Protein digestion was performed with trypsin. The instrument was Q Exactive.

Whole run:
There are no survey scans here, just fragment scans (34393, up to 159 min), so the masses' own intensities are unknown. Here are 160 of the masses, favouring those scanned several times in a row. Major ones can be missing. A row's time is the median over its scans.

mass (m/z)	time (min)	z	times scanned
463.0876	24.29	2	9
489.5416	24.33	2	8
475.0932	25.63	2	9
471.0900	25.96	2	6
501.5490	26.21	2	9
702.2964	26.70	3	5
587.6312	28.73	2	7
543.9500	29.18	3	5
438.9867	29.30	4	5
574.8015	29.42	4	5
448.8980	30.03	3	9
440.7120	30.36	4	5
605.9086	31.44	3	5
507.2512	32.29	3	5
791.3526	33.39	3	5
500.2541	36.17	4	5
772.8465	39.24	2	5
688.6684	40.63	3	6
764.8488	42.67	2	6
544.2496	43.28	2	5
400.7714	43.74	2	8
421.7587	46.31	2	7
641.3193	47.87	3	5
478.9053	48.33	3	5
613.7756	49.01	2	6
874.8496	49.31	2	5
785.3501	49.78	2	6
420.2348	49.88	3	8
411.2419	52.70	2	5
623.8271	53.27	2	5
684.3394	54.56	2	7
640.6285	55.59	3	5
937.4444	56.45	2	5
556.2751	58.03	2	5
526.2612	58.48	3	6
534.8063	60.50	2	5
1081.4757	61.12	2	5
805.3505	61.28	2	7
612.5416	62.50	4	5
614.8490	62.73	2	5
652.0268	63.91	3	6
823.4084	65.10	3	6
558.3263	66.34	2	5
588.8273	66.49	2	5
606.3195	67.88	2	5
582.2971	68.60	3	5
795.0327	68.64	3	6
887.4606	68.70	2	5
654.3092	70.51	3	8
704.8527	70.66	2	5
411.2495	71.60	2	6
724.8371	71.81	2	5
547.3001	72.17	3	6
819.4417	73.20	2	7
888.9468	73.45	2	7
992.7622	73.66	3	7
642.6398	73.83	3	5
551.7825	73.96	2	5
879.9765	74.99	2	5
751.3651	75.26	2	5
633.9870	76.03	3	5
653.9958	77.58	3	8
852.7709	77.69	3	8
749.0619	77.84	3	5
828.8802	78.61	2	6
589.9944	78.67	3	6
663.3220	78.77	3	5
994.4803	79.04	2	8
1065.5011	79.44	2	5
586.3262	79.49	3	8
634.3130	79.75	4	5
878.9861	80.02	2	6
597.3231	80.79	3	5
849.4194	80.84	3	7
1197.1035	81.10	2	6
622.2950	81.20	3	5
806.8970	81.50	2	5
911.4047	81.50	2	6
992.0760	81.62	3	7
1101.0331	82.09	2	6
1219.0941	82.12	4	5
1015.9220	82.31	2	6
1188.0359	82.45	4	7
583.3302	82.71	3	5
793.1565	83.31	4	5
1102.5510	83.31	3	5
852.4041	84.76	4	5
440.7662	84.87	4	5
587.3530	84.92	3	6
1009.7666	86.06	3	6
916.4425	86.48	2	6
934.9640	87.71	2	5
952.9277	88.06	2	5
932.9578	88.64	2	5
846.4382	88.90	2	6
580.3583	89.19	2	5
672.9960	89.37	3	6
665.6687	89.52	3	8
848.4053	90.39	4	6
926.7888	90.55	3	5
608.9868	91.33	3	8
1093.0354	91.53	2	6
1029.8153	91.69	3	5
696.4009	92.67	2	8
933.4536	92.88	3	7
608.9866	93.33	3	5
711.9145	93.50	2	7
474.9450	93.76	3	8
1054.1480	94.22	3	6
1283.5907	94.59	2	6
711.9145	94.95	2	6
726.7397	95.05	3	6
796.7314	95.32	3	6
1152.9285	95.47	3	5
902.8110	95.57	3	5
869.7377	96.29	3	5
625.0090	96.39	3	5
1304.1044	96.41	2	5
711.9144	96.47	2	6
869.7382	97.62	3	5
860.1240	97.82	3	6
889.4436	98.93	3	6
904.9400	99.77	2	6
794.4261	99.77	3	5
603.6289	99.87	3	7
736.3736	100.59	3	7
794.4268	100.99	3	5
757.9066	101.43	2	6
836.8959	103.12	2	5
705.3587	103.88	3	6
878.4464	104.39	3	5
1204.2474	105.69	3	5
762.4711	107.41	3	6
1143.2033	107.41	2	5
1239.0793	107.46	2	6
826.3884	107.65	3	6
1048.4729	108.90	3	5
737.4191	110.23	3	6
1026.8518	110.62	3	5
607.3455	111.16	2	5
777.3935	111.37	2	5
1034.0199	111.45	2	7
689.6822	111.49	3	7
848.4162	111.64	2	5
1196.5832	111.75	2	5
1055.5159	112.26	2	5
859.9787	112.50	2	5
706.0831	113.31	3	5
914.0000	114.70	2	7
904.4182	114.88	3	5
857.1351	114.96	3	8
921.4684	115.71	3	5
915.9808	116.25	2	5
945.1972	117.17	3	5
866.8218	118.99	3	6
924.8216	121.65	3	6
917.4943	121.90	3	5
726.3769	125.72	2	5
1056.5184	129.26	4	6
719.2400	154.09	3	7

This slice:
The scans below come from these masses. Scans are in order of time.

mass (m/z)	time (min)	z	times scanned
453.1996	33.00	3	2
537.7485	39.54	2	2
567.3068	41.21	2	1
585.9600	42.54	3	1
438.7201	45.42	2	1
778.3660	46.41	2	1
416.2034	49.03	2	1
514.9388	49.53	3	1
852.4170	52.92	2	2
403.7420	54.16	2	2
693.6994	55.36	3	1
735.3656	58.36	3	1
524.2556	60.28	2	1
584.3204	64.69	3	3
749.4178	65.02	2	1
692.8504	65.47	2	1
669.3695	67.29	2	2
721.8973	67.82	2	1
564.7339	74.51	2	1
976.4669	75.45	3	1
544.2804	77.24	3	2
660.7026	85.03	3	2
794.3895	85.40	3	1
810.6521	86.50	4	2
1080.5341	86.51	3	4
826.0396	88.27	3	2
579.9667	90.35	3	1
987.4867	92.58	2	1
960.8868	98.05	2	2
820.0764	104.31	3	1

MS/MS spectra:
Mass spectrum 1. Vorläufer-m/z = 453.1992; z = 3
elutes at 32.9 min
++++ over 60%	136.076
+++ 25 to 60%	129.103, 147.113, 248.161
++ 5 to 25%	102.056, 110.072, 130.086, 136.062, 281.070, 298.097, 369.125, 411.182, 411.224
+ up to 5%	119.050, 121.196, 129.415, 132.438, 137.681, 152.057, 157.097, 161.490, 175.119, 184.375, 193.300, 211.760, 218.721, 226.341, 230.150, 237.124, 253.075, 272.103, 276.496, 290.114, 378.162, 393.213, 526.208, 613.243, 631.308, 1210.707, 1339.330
Proposed peptide: C[Carbamidomethyl]HLDSNGYYTK (0.99)
Fragment matches: 110.072 is immonium H; 129.103 is y1-H2O; 130.086 is y1-NH3; 136.076 is immonium Y; 147.113 is y1; 230.150 is y2-H2O; 248.161 is y2; 298.097 is b2; 393.213 is y3-H2O; 411.182 is b3; 411.224 is y3; 526.208 is b4; 613.243 is b5; 631.308 is y5

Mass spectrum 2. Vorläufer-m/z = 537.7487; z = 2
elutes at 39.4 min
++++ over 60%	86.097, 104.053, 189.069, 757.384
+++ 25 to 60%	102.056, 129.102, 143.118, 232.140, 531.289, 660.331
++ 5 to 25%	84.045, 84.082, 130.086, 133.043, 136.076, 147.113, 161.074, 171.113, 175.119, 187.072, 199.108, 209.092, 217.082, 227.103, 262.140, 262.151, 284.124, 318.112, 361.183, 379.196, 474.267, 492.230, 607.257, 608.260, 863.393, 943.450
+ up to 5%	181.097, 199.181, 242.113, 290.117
Proposed peptide: MGEPEGLEGR (0.99)
Fragment matches: 84.045 is immonium E-H2O; 86.097 is immonium L/I; 102.056 is immonium E; 104.053 is immonium M; 143.118 is int(GL-CO); 161.074 is a2; 171.113 is int(GL); 175.119 is y1; 187.072 is int(GE); 189.069 is b2; 199.108 is int(EP-CO); 209.092 is int(EP-H2O); 227.103 is int(EP); 232.140 is y2; 284.124 is int(GEP); 290.117 is a3; 318.112 is b3; 361.183 is y3; 379.196 is y7^2; 474.267 is y4; 531.289 is y5; 660.331 is y6; 757.384 is y7; 943.450 is y9

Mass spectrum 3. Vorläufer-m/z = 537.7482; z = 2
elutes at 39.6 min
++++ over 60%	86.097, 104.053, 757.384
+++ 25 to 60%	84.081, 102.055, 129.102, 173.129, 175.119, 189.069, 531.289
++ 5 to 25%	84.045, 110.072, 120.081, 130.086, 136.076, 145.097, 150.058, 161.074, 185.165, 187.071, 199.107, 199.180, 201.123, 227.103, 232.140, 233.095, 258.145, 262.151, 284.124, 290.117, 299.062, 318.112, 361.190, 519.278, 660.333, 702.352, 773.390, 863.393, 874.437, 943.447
The same precursor as scan 2 and at about the same time. Shared peaks include scan 2's b2, b3, y1, y2, y5, y6, y7 and y9.
Proposed peptide: MGEPEGLEGR (0.99)
Fragment matches: 84.045 is immonium E-H2O; 86.097 is immonium L/I; 102.055 is immonium E; 104.053 is immonium M; 161.074 is a2; 175.119 is y1; 187.071 is int(GE); 189.069 is b2; 199.107 is int(EP-CO); 227.103 is int(EP); 232.140 is y2; 284.124 is int(GEP); 290.117 is a3; 318.112 is b3; 531.289 is y5; 660.333 is y6; 757.384 is y7; 943.447 is y9

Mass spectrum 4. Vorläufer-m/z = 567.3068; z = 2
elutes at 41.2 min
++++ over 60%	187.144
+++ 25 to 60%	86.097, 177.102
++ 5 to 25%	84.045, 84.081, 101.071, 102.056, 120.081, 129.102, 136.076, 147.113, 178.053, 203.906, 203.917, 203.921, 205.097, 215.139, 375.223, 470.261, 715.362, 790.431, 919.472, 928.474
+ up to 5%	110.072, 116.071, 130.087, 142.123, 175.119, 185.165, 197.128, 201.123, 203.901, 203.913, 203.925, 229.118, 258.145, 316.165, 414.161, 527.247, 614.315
Proposed peptide: TLESNTLVEK (0.85) / something unlisted (0.15)
Fragment matches: 84.045 is immonium E-H2O; 84.081 is immonium K-NH3; 86.097 is immonium L/I; 102.056 is immonium E; 129.102 is y1-H2O; 130.087 is y1-NH3; 147.113 is y1; 187.144 is a2; 197.128 is b2-H2O; 201.123 is int(VE-CO); 215.139 is b2; 229.118 is int(VE); 258.145 is y2-H2O; 375.223 is y3; 527.247 is b5-H2O; 790.431 is y7; 919.472 is y8

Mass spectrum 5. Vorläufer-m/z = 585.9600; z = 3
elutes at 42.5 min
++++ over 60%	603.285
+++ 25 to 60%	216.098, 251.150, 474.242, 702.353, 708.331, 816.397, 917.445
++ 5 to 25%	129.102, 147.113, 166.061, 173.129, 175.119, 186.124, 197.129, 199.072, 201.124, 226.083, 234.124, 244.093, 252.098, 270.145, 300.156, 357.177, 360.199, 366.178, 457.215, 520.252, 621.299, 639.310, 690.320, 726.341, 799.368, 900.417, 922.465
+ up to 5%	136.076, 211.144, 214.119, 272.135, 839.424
Proposed peptide: IHDATTSITNVENANR (0.99)
Fragment matches: 173.129 is int(SI-CO); 175.119 is y1; 186.124 is int(NV-CO); 201.124 is int(SI); 214.119 is int(NV); 216.098 is int(TN); 226.083 is int(EN-H2O); 244.093 is int(EN); 251.150 is b2; 272.135 is y2-NH3; 360.199 is y3; 366.178 is b3; 457.215 is y4-NH3; 474.242 is y4; 520.252 is b5-H2O; 603.285 is y5; 621.299 is b6-H2O; 639.310 is b6; 690.320 is b13-NH3^2; 702.353 is y6; 708.331 is b7-H2O; 726.341 is b7; 799.368 is y7-NH3; 816.397 is y7; 839.424 is b8; 900.417 is y8-NH3; 917.445 is y8; 922.465 is b9-H2O

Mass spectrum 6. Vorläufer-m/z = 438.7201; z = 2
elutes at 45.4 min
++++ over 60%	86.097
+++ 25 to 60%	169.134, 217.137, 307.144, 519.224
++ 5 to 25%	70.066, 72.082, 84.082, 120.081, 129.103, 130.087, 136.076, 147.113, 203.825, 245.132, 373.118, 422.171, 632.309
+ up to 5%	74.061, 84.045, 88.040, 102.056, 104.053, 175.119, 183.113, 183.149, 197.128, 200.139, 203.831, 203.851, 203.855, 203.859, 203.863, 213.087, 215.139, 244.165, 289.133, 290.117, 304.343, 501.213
Proposed peptide: IMIPDC[Carbamidomethyl]K (0.99)
Fragment matches: 70.066 is immonium P; 84.082 is immonium K-NH3; 86.097 is immonium L/I; 88.040 is immonium D; 104.053 is immonium M; 129.103 is y1-H2O; 130.087 is y1-NH3; 147.113 is y1; 213.087 is int(PD); 217.137 is a2; 245.132 is b2; 289.133 is y2-H2O; 290.117 is y2-NH3; 307.144 is y2; 373.118 is int(PDC[Carbamidomethyl]); 422.171 is y3; 501.213 is y4-H2O; 519.224 is y4; 632.309 is y5

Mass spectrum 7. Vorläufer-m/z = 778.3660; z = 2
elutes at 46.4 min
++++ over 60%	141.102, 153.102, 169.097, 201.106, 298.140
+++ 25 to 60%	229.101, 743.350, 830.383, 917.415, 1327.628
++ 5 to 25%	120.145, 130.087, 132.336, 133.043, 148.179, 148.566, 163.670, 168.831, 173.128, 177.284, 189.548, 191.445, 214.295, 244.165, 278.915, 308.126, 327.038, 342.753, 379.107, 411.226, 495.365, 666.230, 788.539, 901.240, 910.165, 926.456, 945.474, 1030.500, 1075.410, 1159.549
Proposed peptide: PMPAELSSPQC[Carbamidomethyl]NPK (0.99)
Fragment matches: 130.087 is y1-NH3; 133.043 is immonium C(cam); 201.106 is a2; 229.101 is b2; 244.165 is y2; 298.140 is int(PAE); 411.226 is int(PAEL); 743.350 is y6; 830.383 is y7; 917.415 is y8; 1030.500 is y9; 1159.549 is y10; 1327.628 is y12

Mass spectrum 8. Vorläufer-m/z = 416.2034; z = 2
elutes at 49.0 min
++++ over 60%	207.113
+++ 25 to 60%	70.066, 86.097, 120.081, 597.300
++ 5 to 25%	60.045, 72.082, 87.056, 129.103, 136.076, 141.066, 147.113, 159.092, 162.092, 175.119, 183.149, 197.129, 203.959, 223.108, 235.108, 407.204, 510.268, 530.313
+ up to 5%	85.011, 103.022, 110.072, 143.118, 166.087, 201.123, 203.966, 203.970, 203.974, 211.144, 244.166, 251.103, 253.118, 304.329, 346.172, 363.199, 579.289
Proposed peptide: SFSFTSR (0.70) / something unlisted (0.30)
Fragment matches: 60.045 is a1; 120.081 is immonium F; 175.119 is y1; 207.113 is a2; 235.108 is b2; 346.172 is y3-NH3; 363.199 is y3; 510.268 is y4; 579.289 is y5-H2O; 597.300 is y5

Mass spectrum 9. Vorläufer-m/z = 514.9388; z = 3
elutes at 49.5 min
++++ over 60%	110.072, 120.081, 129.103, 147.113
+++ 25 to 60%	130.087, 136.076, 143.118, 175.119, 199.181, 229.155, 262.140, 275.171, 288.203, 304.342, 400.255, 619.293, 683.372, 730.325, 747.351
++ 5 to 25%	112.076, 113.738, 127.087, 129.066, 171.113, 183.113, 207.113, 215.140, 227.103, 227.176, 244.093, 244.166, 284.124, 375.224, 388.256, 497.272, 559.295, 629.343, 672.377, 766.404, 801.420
Proposed peptide: KVTAPEGLQDEIDK (0.99)
Fragment matches: 129.103 is y1-H2O; 130.087 is y1-NH3; 147.113 is y1; 262.140 is y2; 284.124 is int(PEG); 375.224 is y3; 400.255 is b4; 619.293 is y5; 683.372 is b7; 730.325 is y6-NH3; 747.351 is y6

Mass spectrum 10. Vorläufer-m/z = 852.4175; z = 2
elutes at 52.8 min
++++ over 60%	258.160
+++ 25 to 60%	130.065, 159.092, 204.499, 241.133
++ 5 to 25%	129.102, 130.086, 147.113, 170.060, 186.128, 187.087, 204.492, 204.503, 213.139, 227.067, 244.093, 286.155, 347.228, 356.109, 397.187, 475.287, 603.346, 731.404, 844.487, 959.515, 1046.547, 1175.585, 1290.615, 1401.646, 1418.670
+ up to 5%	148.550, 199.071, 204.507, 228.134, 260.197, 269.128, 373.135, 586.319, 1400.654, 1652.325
Proposed peptide: WVQDESDLQQQSLK (0.99)
Fragment matches: 129.102 is y1-H2O; 130.086 is y1-NH3; 147.113 is y1; 159.092 is immonium W; 228.134 is int(VQ); 244.093 is int(QD); 258.160 is a2; 260.197 is y2; 286.155 is b2; 347.228 is y3; 373.135 is int(QDE); 397.187 is b3-NH3; 475.287 is y4; 586.319 is y5-NH3; 603.346 is y5; 731.404 is y6; 844.487 is y7; 959.515 is y8; 1046.547 is y9; 1175.585 is y10; 1290.615 is y11; 1400.654 is y12-H2O; 1401.646 is y12-NH3; 1418.670 is y12

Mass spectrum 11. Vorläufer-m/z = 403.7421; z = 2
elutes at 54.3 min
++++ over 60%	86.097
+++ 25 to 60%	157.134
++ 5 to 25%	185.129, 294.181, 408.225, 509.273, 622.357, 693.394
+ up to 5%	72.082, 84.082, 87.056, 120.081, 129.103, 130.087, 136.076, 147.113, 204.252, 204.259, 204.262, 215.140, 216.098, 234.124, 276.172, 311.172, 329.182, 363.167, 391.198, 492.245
Proposed peptide: LAITNFK (0.98)
Fragment matches: 84.082 is immonium K-NH3; 86.097 is immonium L/I; 87.056 is immonium N; 120.081 is immonium F; 129.103 is y1-H2O; 130.087 is y1-NH3; 147.113 is y1; 157.134 is a2; 185.129 is b2; 215.140 is int(IT); 216.098 is int(TN); 276.172 is y2-H2O; 294.181 is y2; 311.172 is int(ITN-H2O); 329.182 is int(ITN); 363.167 is int(TNF); 391.198 is y3-NH3; 408.225 is y3; 492.245 is y4-NH3; 509.273 is y4; 622.357 is y5; 693.394 is y6

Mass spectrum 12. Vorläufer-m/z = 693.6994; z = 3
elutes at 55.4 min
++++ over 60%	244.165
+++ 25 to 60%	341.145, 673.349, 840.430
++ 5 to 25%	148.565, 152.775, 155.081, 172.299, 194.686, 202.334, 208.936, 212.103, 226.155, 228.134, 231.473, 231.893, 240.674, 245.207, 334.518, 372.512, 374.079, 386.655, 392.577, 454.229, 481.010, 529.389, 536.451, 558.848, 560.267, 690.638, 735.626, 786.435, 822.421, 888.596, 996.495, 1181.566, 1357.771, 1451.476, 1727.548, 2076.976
Proposed peptide: LNRNPSGTPGGELILGGSDPK (0.90)
Fragment matches: 155.081 is int(PG); 212.103 is int(NP); 226.155 is y2-H2O; 228.134 is b2; 244.165 is y2; 341.145 is int(PGGE); 454.229 is int(PGGEL); 560.267 is y6; 673.349 is y7; 786.435 is y8; 822.421 is b8-H2O; 840.430 is b8

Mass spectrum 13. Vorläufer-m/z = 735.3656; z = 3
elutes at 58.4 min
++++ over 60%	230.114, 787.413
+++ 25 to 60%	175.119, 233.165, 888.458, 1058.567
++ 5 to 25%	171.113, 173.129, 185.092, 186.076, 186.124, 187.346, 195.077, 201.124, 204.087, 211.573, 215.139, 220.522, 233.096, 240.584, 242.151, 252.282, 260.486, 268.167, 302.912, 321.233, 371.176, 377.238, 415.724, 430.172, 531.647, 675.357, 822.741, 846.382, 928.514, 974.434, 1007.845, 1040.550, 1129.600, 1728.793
Proposed peptide: TQGKPSC[Carbamidomethyl]SQTAGLTPC[Carbamidomethyl]LLER (0.90)
Fragment matches: 171.113 is int(GL); 175.119 is y1; 185.092 is int(PS); 186.124 is int(GK); 215.139 is int(LT); 230.114 is b2; 242.151 is int(AGL); 371.176 is b7-H2O^2; 787.413 is y6; 846.382 is b8; 888.458 is y7; 974.434 is b9; 1040.550 is y9-H2O; 1058.567 is y9; 1129.600 is y10

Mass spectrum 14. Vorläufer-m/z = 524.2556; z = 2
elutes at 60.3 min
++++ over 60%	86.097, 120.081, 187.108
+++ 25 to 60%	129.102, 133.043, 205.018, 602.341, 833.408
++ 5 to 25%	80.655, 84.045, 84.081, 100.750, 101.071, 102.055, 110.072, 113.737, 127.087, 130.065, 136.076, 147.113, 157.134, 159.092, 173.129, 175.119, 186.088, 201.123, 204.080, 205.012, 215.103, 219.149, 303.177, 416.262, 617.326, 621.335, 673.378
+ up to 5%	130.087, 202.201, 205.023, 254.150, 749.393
Proposed peptide: DVC[Carbamidomethyl]AWIQR (0.99)
Fragment matches: 84.045 is immonium Q-NH3; 86.097 is immonium L/I; 101.071 is immonium Q; 133.043 is immonium C(cam); 159.092 is immonium W; 175.119 is y1; 187.108 is a2; 215.103 is b2; 303.177 is y2; 416.262 is y3; 602.341 is y4; 673.378 is y5; 833.408 is y6

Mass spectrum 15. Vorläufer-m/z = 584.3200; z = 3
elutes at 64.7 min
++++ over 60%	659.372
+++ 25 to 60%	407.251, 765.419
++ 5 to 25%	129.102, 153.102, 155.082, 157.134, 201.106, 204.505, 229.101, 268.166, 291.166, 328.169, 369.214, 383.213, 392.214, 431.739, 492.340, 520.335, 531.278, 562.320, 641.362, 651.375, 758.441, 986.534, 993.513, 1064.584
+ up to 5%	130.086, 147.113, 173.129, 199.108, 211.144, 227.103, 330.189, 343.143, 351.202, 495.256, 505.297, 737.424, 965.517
Proposed peptide: no confident match

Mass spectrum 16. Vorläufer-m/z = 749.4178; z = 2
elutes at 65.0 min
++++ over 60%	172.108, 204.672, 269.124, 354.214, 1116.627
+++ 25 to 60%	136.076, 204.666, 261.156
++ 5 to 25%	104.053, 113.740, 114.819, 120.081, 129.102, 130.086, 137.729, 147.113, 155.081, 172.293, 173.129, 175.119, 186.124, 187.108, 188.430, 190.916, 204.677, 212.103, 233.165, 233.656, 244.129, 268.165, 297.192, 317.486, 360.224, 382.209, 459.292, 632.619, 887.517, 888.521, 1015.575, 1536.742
Proposed peptide: GGPGITQSDLLVVNK (0.99)
Fragment matches: 129.102 is y1-H2O; 130.086 is y1-NH3; 147.113 is y1; 212.103 is b3; 244.129 is y2-NH3; 261.156 is y2; 268.165 is int(PGI); 269.124 is b4; 354.214 is a5; 360.224 is y3; 382.209 is b5; 459.292 is y4; 887.517 is y8; 888.521 is y8 13C; 1015.575 is y9; 1116.627 is y10

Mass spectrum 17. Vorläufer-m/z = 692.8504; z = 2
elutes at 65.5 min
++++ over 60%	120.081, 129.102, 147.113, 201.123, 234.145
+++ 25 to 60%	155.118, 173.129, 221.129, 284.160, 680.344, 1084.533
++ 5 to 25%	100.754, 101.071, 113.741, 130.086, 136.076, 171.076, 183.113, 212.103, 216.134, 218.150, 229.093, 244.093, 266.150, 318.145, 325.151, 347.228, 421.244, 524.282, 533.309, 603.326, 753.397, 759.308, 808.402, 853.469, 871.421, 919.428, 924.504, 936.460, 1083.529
Proposed peptide: LSTFQQM[Oxidation]WISK (0.99)
Fragment matches: 101.071 is immonium Q; 120.081 is immonium F; 129.102 is y1-H2O; 130.086 is y1-NH3; 147.113 is y1; 173.129 is a2; 183.113 is b2-H2O; 201.123 is b2; 216.134 is y2-H2O; 234.145 is y2; 284.160 is b3-H2O; 347.228 is y3; 533.309 is y4; 680.344 is y5; 808.402 is y6; 919.428 is y7-NH3; 936.460 is y7; 1083.529 is y8

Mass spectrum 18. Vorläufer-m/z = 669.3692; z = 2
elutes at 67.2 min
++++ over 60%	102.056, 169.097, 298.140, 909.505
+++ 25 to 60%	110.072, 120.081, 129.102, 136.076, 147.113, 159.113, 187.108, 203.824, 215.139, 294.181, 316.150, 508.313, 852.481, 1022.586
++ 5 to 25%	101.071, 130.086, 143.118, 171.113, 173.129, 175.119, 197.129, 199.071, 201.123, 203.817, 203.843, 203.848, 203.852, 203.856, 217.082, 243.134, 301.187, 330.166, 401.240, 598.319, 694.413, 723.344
Proposed peptide: VSEIGGTSVTIFK (0.99)
Fragment matches: 102.056 is immonium E; 120.081 is immonium F; 129.102 is y1-H2O; 130.086 is y1-NH3; 143.118 is int(IG-CO); 147.113 is y1; 159.113 is a2; 169.097 is b2-H2O; 171.113 is int(IG); 173.129 is int(VT-CO); 187.108 is b2; 197.129 is int(TI-H2O); 199.071 is int(SE-H2O); 201.123 is int(VT); 215.139 is int(TI); 217.082 is int(SE); 243.134 is int(EI); 294.181 is y2; 298.140 is b3-H2O; 316.150 is b3; 330.166 is int(SEI); 401.240 is int(SVTI); 508.313 is y4; 694.413 is y6; 852.481 is y8; 909.505 is y9; 1022.586 is y10

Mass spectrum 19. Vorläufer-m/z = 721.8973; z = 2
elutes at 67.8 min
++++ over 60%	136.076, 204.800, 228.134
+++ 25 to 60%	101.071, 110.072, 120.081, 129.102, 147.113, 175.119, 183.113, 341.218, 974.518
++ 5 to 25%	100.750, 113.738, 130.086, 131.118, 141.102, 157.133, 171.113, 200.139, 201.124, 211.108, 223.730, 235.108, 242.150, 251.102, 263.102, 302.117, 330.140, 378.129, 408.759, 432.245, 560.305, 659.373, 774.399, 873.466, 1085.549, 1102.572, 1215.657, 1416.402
Proposed peptide: INLQTVDVGNLEK (0.99)
Fragment matches: 101.071 is immonium Q; 129.102 is y1-H2O; 130.086 is y1-NH3; 147.113 is y1; 200.139 is a2; 211.108 is b2-NH3; 228.134 is b2; 341.218 is b3; 560.305 is y5; 659.373 is y6; 774.399 is y7; 873.466 is y8; 974.518 is y9; 1085.549 is y10-NH3; 1102.572 is y10; 1215.657 is y11

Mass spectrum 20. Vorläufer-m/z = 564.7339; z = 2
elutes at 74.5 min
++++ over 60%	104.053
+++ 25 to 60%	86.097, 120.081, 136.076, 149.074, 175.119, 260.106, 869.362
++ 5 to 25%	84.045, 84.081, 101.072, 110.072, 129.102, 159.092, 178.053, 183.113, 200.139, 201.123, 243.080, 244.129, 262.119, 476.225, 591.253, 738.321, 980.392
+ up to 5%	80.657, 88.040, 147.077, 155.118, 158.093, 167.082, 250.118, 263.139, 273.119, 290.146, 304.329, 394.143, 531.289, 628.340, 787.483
Proposed peptide: MQMFDWDR (0.99)
Fragment matches: 84.045 is immonium Q-NH3; 88.040 is immonium D; 101.072 is immonium Q; 104.053 is immonium M; 120.081 is immonium F; 158.093 is y1-NH3; 159.092 is immonium W; 175.119 is y1; 243.080 is b2-NH3; 260.106 is b2; 273.119 is y2-NH3; 290.146 is y2; 394.143 is int(MFD); 476.225 is y3; 591.253 is y4; 738.321 is y5; 869.362 is y6; 980.392 is y7-NH3

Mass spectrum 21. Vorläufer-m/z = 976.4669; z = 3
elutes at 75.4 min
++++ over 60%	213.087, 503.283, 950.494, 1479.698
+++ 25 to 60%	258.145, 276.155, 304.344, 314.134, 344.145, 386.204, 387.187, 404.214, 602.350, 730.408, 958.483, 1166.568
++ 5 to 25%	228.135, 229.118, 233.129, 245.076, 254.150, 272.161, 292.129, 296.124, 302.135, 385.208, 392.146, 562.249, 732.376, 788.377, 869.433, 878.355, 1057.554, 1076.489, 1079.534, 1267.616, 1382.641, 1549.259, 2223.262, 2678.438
Proposed peptide: AVVDSSQSLAVEDFPDTSEGYQVVQEK (0.99)
Fragment matches: 213.087 is int(PD); 228.135 is int(QV); 229.118 is int(VE); 245.076 is int(ED); 254.150 is int(SLA-H2O); 258.145 is y2-H2O; 272.161 is int(SLA); 276.155 is y2; 292.129 is int(YQ); 296.124 is int(PDT-H2O); 302.135 is int(VDS); 314.134 is int(PDT); 344.145 is int(VED); 385.208 is b4; 386.204 is y3-H2O; 387.187 is y3-NH3; 392.146 is int(EDF); 404.214 is y3; 503.283 is y4; 602.350 is y5; 730.408 is y6; 869.433 is b9-H2O; 950.494 is y8; 958.483 is b10; 1057.554 is b11; 1079.534 is y9; 1166.568 is y10; 1267.616 is y11; 1382.641 is y12; 1479.698 is y13

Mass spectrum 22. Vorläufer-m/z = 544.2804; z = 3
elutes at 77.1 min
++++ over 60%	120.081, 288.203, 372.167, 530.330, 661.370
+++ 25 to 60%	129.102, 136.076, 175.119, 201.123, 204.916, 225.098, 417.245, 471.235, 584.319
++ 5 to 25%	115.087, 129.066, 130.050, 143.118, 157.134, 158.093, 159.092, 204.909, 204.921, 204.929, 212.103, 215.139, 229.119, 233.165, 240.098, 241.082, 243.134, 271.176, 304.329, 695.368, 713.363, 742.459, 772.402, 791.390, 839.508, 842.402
Proposed peptide: SHFVLEEQMLEIR (0.99)
Fragment matches: 120.081 is immonium F; 158.093 is y1-NH3; 175.119 is y1; 215.139 is int(LE-CO); 225.098 is b2; 243.134 is int(LE); 271.176 is y2-NH3; 288.203 is y2; 372.167 is b3; 417.245 is y3; 471.235 is b4; 530.330 is y4; 584.319 is b5; 661.370 is y5; 713.363 is b6; 772.402 is y12^2; 842.402 is b7

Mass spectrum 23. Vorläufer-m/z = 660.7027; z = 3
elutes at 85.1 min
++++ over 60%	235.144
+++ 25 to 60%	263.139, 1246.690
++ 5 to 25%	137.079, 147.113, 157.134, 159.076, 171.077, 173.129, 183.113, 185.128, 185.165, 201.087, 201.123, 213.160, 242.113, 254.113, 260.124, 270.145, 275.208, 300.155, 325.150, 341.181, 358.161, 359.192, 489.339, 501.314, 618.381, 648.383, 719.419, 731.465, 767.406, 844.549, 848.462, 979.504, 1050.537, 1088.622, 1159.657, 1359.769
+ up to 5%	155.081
Proposed peptide: VYVTSALSADELLETIKK (0.99)
Fragment matches: 147.113 is y1; 157.134 is int(AL-CO); 159.076 is int(SA); 173.129 is int(VT-CO); 183.113 is int(VT-H2O); 185.128 is int(AL); 201.123 is int(VT); 235.144 is a2; 242.113 is int(TSA-H2O); 260.124 is int(TSA); 263.139 is b2; 275.208 is y2; 358.161 is int(DEL); 359.192 is int(VTSA); 489.339 is y4; 618.381 is y5; 731.465 is y6; 844.549 is y7; 1088.622 is y9; 1159.657 is y10; 1246.690 is y11; 1359.769 is y12

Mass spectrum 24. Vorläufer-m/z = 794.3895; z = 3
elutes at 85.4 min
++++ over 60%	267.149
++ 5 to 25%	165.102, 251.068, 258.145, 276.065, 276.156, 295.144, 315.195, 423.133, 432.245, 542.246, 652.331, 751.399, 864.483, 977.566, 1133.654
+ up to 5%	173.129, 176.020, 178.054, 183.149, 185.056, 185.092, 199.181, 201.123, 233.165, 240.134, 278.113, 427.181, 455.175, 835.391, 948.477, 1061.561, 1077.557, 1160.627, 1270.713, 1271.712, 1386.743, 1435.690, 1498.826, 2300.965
Proposed peptide: FFC[Carbamidomethyl]DPSELDHGVLIVGYGVEK (0.99)
Fragment matches: 185.092 is int(PS); 258.145 is y2-H2O; 267.149 is a2; 276.065 is int(C[Carbamidomethyl]D); 276.156 is y2; 278.113 is int(GYG); 295.144 is b2; 423.133 is int(FC[Carbamidomethyl]D); 427.181 is a3; 432.245 is y4; 455.175 is b3; 542.246 is int(PSELD); 652.331 is y6; 751.399 is y7; 864.483 is y8; 977.566 is y9; 1133.654 is y11; 1270.713 is y12; 1271.712 is y12 13C; 1498.826 is y14

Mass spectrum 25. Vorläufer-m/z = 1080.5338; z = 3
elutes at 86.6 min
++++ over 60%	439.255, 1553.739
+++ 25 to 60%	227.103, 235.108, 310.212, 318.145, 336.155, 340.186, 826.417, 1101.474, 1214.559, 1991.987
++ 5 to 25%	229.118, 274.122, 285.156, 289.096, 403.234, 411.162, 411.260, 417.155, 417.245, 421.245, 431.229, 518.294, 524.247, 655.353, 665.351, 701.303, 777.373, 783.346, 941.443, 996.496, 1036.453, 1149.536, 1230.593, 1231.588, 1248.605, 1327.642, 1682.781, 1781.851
Proposed peptide: YATIC[Carbamidomethyl]QQNGLVPIVEPEILC[Carbamidomethyl]DGNHTLER (0.99)
Fragment matches: 227.103 is int(EP); 229.118 is int(VE); 235.108 is b2; 274.122 is int(IC[Carbamidomethyl]); 285.156 is int(NGL); 289.096 is int(C[Carbamidomethyl]Q); 310.212 is int(LVP); 318.145 is b3-H2O; 336.155 is b3; 340.186 is int(PEI); 417.155 is int(C[Carbamidomethyl]QQ); 417.245 is y3; 431.229 is b4-H2O; 439.255 is int(PIVE); 518.294 is y4; 655.353 is y5; 665.351 is int(PIVEPE); 777.373 is y13^2; 826.417 is y7; 941.443 is y8; 996.496 is y17^2; 1036.453 is b9; 1101.474 is y9; 1149.536 is b10; 1214.559 is y10; 1230.593 is b11-H2O; 1231.588 is b11-NH3; 1248.605 is b11; 1327.642 is y11; 1553.739 is y13; 1682.781 is y14; 1781.851 is y15; 1991.987 is y17

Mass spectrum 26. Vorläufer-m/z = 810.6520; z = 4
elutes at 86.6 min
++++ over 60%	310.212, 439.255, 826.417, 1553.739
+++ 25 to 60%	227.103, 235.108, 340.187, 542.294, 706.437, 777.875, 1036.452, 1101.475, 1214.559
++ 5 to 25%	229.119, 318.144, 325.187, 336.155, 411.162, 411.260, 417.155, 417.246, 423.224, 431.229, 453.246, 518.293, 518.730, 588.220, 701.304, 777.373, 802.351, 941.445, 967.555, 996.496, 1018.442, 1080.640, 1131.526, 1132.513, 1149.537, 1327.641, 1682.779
Same neutral mass as scan 25, at another charge and at about the same time. Recurring here: that scan's y8, y9, y10, y11, y13, y13^2, y14 and y17^2.
Proposed peptide: YATIC[Carbamidomethyl]QQNGLVPIVEPEILC[Carbamidomethyl]DGNHTLER (0.99)
Fragment matches: 227.103 is int(EP); 229.119 is int(VE); 235.108 is b2; 310.212 is int(LVP); 318.144 is b3-H2O; 336.155 is b3; 340.187 is int(PEI); 417.155 is int(C[Carbamidomethyl]QQ); 417.246 is y3; 431.229 is b4-H2O; 439.255 is int(PIVE); 518.293 is y4; 777.373 is y13^2; 777.875 is y13^2 13C; 826.417 is y7; 941.445 is y8; 996.496 is y17^2; 1018.442 is b9-H2O; 1036.452 is b9; 1101.475 is y9; 1131.526 is b10-H2O; 1132.513 is b10-NH3; 1149.537 is b10; 1214.559 is y10; 1327.641 is y11; 1553.739 is y13; 1682.779 is y14

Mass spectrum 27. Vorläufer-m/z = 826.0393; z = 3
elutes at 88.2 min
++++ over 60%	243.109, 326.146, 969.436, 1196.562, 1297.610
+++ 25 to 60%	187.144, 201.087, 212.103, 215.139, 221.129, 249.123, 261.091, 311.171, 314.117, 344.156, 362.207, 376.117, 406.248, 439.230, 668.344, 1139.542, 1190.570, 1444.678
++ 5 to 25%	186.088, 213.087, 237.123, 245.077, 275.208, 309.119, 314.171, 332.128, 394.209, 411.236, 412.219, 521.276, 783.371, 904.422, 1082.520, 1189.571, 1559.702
Proposed peptide: GGQTIEAMEDFTGGLGEDFDMKK (0.99)
Fragment matches: 186.088 is int(GQ); 187.144 is int(TI-CO); 201.087 is int(EA); 215.139 is int(TI); 221.129 is int(FT-CO); 243.109 is b3; 245.077 is int(ED); 249.123 is int(FT); 261.091 is int(ME); 275.208 is y2; 314.117 is int(EAM-H2O); 314.171 is int(IEA); 326.146 is b4-H2O; 332.128 is int(EAM); 344.156 is b4; 376.117 is int(MED); 406.248 is y3; 439.230 is b5-H2O; 521.276 is y4; 668.344 is y5; 783.371 is y6; 969.436 is y8; 1082.520 is y9; 1139.542 is y10; 1196.562 is y11; 1297.610 is y12; 1444.678 is y13; 1559.702 is y14

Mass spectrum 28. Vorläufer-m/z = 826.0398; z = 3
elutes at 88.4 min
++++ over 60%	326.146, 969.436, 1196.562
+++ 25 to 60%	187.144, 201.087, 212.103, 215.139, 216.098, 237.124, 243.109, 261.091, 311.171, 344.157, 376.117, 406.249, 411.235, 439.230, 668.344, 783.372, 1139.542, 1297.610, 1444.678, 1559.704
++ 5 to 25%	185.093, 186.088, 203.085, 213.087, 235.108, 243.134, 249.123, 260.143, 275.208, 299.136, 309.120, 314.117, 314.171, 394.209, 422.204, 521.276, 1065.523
Same precursor as scan 27 and at about the same time. The peaks in common include scan 27's y5, y6, y8, y10, y11, y12, y13 and y14.
Proposed peptide: GGQTIEAMEDFTGGLGEDFDMKK (0.99)
Fragment matches: 186.088 is int(GQ); 187.144 is int(TI-CO); 201.087 is int(EA); 203.085 is int(AM); 215.139 is int(TI); 216.098 is int(TGG); 243.109 is b3; 243.134 is int(IE); 249.123 is int(FT); 260.143 is int(MK); 261.091 is int(ME); 275.208 is y2; 314.171 is int(IEA); 326.146 is b4-H2O; 344.157 is b4; 376.117 is int(MED); 406.249 is y3; 439.230 is b5-H2O; 521.276 is y4; 668.344 is y5; 783.372 is y6; 969.436 is y8; 1139.542 is y10; 1196.562 is y11; 1297.610 is y12; 1444.678 is y13; 1559.704 is y14

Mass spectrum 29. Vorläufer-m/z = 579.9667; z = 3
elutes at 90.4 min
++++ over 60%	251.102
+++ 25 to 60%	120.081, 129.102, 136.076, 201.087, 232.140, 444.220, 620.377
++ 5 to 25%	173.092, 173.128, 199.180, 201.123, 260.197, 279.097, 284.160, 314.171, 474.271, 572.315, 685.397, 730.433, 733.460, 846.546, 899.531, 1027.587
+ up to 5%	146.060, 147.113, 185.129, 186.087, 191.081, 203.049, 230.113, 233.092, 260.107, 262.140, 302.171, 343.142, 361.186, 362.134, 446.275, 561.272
Proposed peptide: DYTSLMQTLLKPDGR (0.99)
Fragment matches: 136.076 is immonium Y; 173.128 is int(SL-CO); 201.123 is int(SL); 230.113 is int(QT); 232.140 is y2; 251.102 is a2; 260.107 is int(MQ); 279.097 is b2; 284.160 is int(TSL-H2O); 302.171 is int(TSL); 362.134 is b3-H2O; 444.220 is y4; 572.315 is y5; 685.397 is y6; 899.531 is y8; 1027.587 is y9
Probably co-isolated: AEILLGGFVIK [z=2] - 147.113 is y1; 201.087 is b2; 260.197 is y2; 314.171 is b3; 620.377 is y6; 733.460 is y7; 846.546 is y8

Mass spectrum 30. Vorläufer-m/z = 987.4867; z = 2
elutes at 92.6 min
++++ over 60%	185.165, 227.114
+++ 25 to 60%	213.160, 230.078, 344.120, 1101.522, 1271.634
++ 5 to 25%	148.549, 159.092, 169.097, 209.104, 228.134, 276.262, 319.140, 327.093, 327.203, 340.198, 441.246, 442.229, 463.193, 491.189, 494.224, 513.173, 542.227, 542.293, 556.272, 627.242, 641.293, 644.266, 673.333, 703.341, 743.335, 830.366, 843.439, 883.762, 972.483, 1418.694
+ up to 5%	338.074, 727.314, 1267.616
Proposed peptide: VINDNFGIEEGLMTTIHA (0.99)
Fragment matches: 185.165 is a2; 209.104 is y2-H2O; 213.160 is b2; 227.114 is y2; 228.134 is int(IN); 230.078 is int(ND); 319.140 is int(NFG); 327.203 is b3; 340.198 is y3; 344.120 is int(NDN); 441.246 is y4; 442.229 is b4; 491.189 is int(NDNF); 542.293 is y5; 556.272 is b5; 673.333 is y6; 703.341 is b6; 743.335 is b7-NH3; 843.439 is y8; 972.483 is y9; 1101.522 is y10; 1271.634 is y12; 1418.694 is y13

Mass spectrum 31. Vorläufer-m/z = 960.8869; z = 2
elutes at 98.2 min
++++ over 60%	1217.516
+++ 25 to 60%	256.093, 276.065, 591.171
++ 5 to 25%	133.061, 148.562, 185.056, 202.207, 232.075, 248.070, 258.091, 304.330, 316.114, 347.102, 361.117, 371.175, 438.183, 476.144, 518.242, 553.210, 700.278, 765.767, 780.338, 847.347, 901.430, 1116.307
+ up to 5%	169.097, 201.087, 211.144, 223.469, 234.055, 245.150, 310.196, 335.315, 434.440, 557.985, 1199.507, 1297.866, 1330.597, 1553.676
Proposed peptide: DC[Carbamidomethyl]AEDIPC[Carbamidomethyl]LFFDC[Carbamidomethyl]MK (0.99)
Fragment matches: 201.087 is int(AE); 211.144 is int(IP); 232.075 is int(C[Carbamidomethyl]A); 248.070 is a2; 258.091 is int(PC[Carbamidomethyl]); 276.065 is b2; 316.114 is int(AED); 347.102 is b3; 361.117 is int(C[Carbamidomethyl]AE); 371.175 is int(IPC[Carbamidomethyl]); 438.183 is y3; 476.144 is b4; 518.242 is int(PC[Carbamidomethyl]LF); 553.210 is y4; 591.171 is b5; 700.278 is y5; 780.338 is int(PC[Carbamidomethyl]LFFD); 847.347 is y6; 1199.507 is y9-H2O; 1217.516 is y9; 1330.597 is y10

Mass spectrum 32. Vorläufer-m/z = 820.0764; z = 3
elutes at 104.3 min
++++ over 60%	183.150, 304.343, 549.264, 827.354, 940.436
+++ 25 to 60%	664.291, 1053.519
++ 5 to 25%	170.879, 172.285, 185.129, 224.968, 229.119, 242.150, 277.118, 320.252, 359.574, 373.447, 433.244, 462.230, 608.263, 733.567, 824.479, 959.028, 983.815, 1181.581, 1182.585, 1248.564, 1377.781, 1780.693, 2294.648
Proposed peptide: AIFEPFGTVESVQLIYDSETGR (0.90)
Fragment matches: 185.129 is b2; 229.119 is int(VE); 242.150 is int(QL); 277.118 is int(FE); 462.230 is y4; 549.264 is y5; 664.291 is y6; 827.354 is y7; 940.436 is y8; 1053.519 is y9; 1181.581 is y10; 1182.585 is y10 13C

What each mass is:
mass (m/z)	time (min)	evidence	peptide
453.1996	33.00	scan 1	C[Carbamidomethyl]HLDSNGYYTK
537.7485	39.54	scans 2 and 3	MGEPEGLEGR
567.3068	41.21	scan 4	TLESNTLVEK
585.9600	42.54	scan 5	IHDATTSITNVENANR
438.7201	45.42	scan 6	IMIPDC[Carbamidomethyl]K
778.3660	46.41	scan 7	PMPAELSSPQC[Carbamidomethyl]NPK
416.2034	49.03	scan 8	SFSFTSR (uncertain)
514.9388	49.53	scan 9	KVTAPEGLQDEIDK
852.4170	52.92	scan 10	WVQDESDLQQQSLK
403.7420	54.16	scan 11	LAITNFK
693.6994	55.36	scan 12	LNRNPSGTPGGELILGGSDPK
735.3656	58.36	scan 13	TQGKPSC[Carbamidomethyl]SQTAGLTPC[Carbamidomethyl]LLER
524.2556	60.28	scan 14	DVC[Carbamidomethyl]AWIQR
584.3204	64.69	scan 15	not assigned
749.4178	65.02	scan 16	GGPGITQSDLLVVNK
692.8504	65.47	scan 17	LSTFQQM[Oxidation]WISK
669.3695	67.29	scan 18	VSEIGGTSVTIFK
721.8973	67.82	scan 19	INLQTVDVGNLEK
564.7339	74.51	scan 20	MQMFDWDR
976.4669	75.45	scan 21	AVVDSSQSLAVEDFPDTSEGYQVVQEK
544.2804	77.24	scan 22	SHFVLEEQMLEIR
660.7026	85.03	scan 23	VYVTSALSADELLETIKK
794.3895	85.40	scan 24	FFC[Carbamidomethyl]DPSELDHGVLIVGYGVEK
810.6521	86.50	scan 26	YATIC[Carbamidomethyl]QQNGLVPIVEPEILC[Carbamidomethyl]DGNHTLER
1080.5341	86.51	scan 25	YATIC[Carbamidomethyl]QQNGLVPIVEPEILC[Carbamidomethyl]DGNHTLER
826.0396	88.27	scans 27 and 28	GGQTIEAMEDFTGGLGEDFDMKK
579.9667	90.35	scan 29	DYTSLMQTLLKPDGR
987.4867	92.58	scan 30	VINDNFGIEEGLMTTIHA
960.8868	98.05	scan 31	DC[Carbamidomethyl]AEDIPC[Carbamidomethyl]LFFDC[Carbamidomethyl]MK
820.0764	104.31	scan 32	AIFEPFGTVESVQLIYDSETGR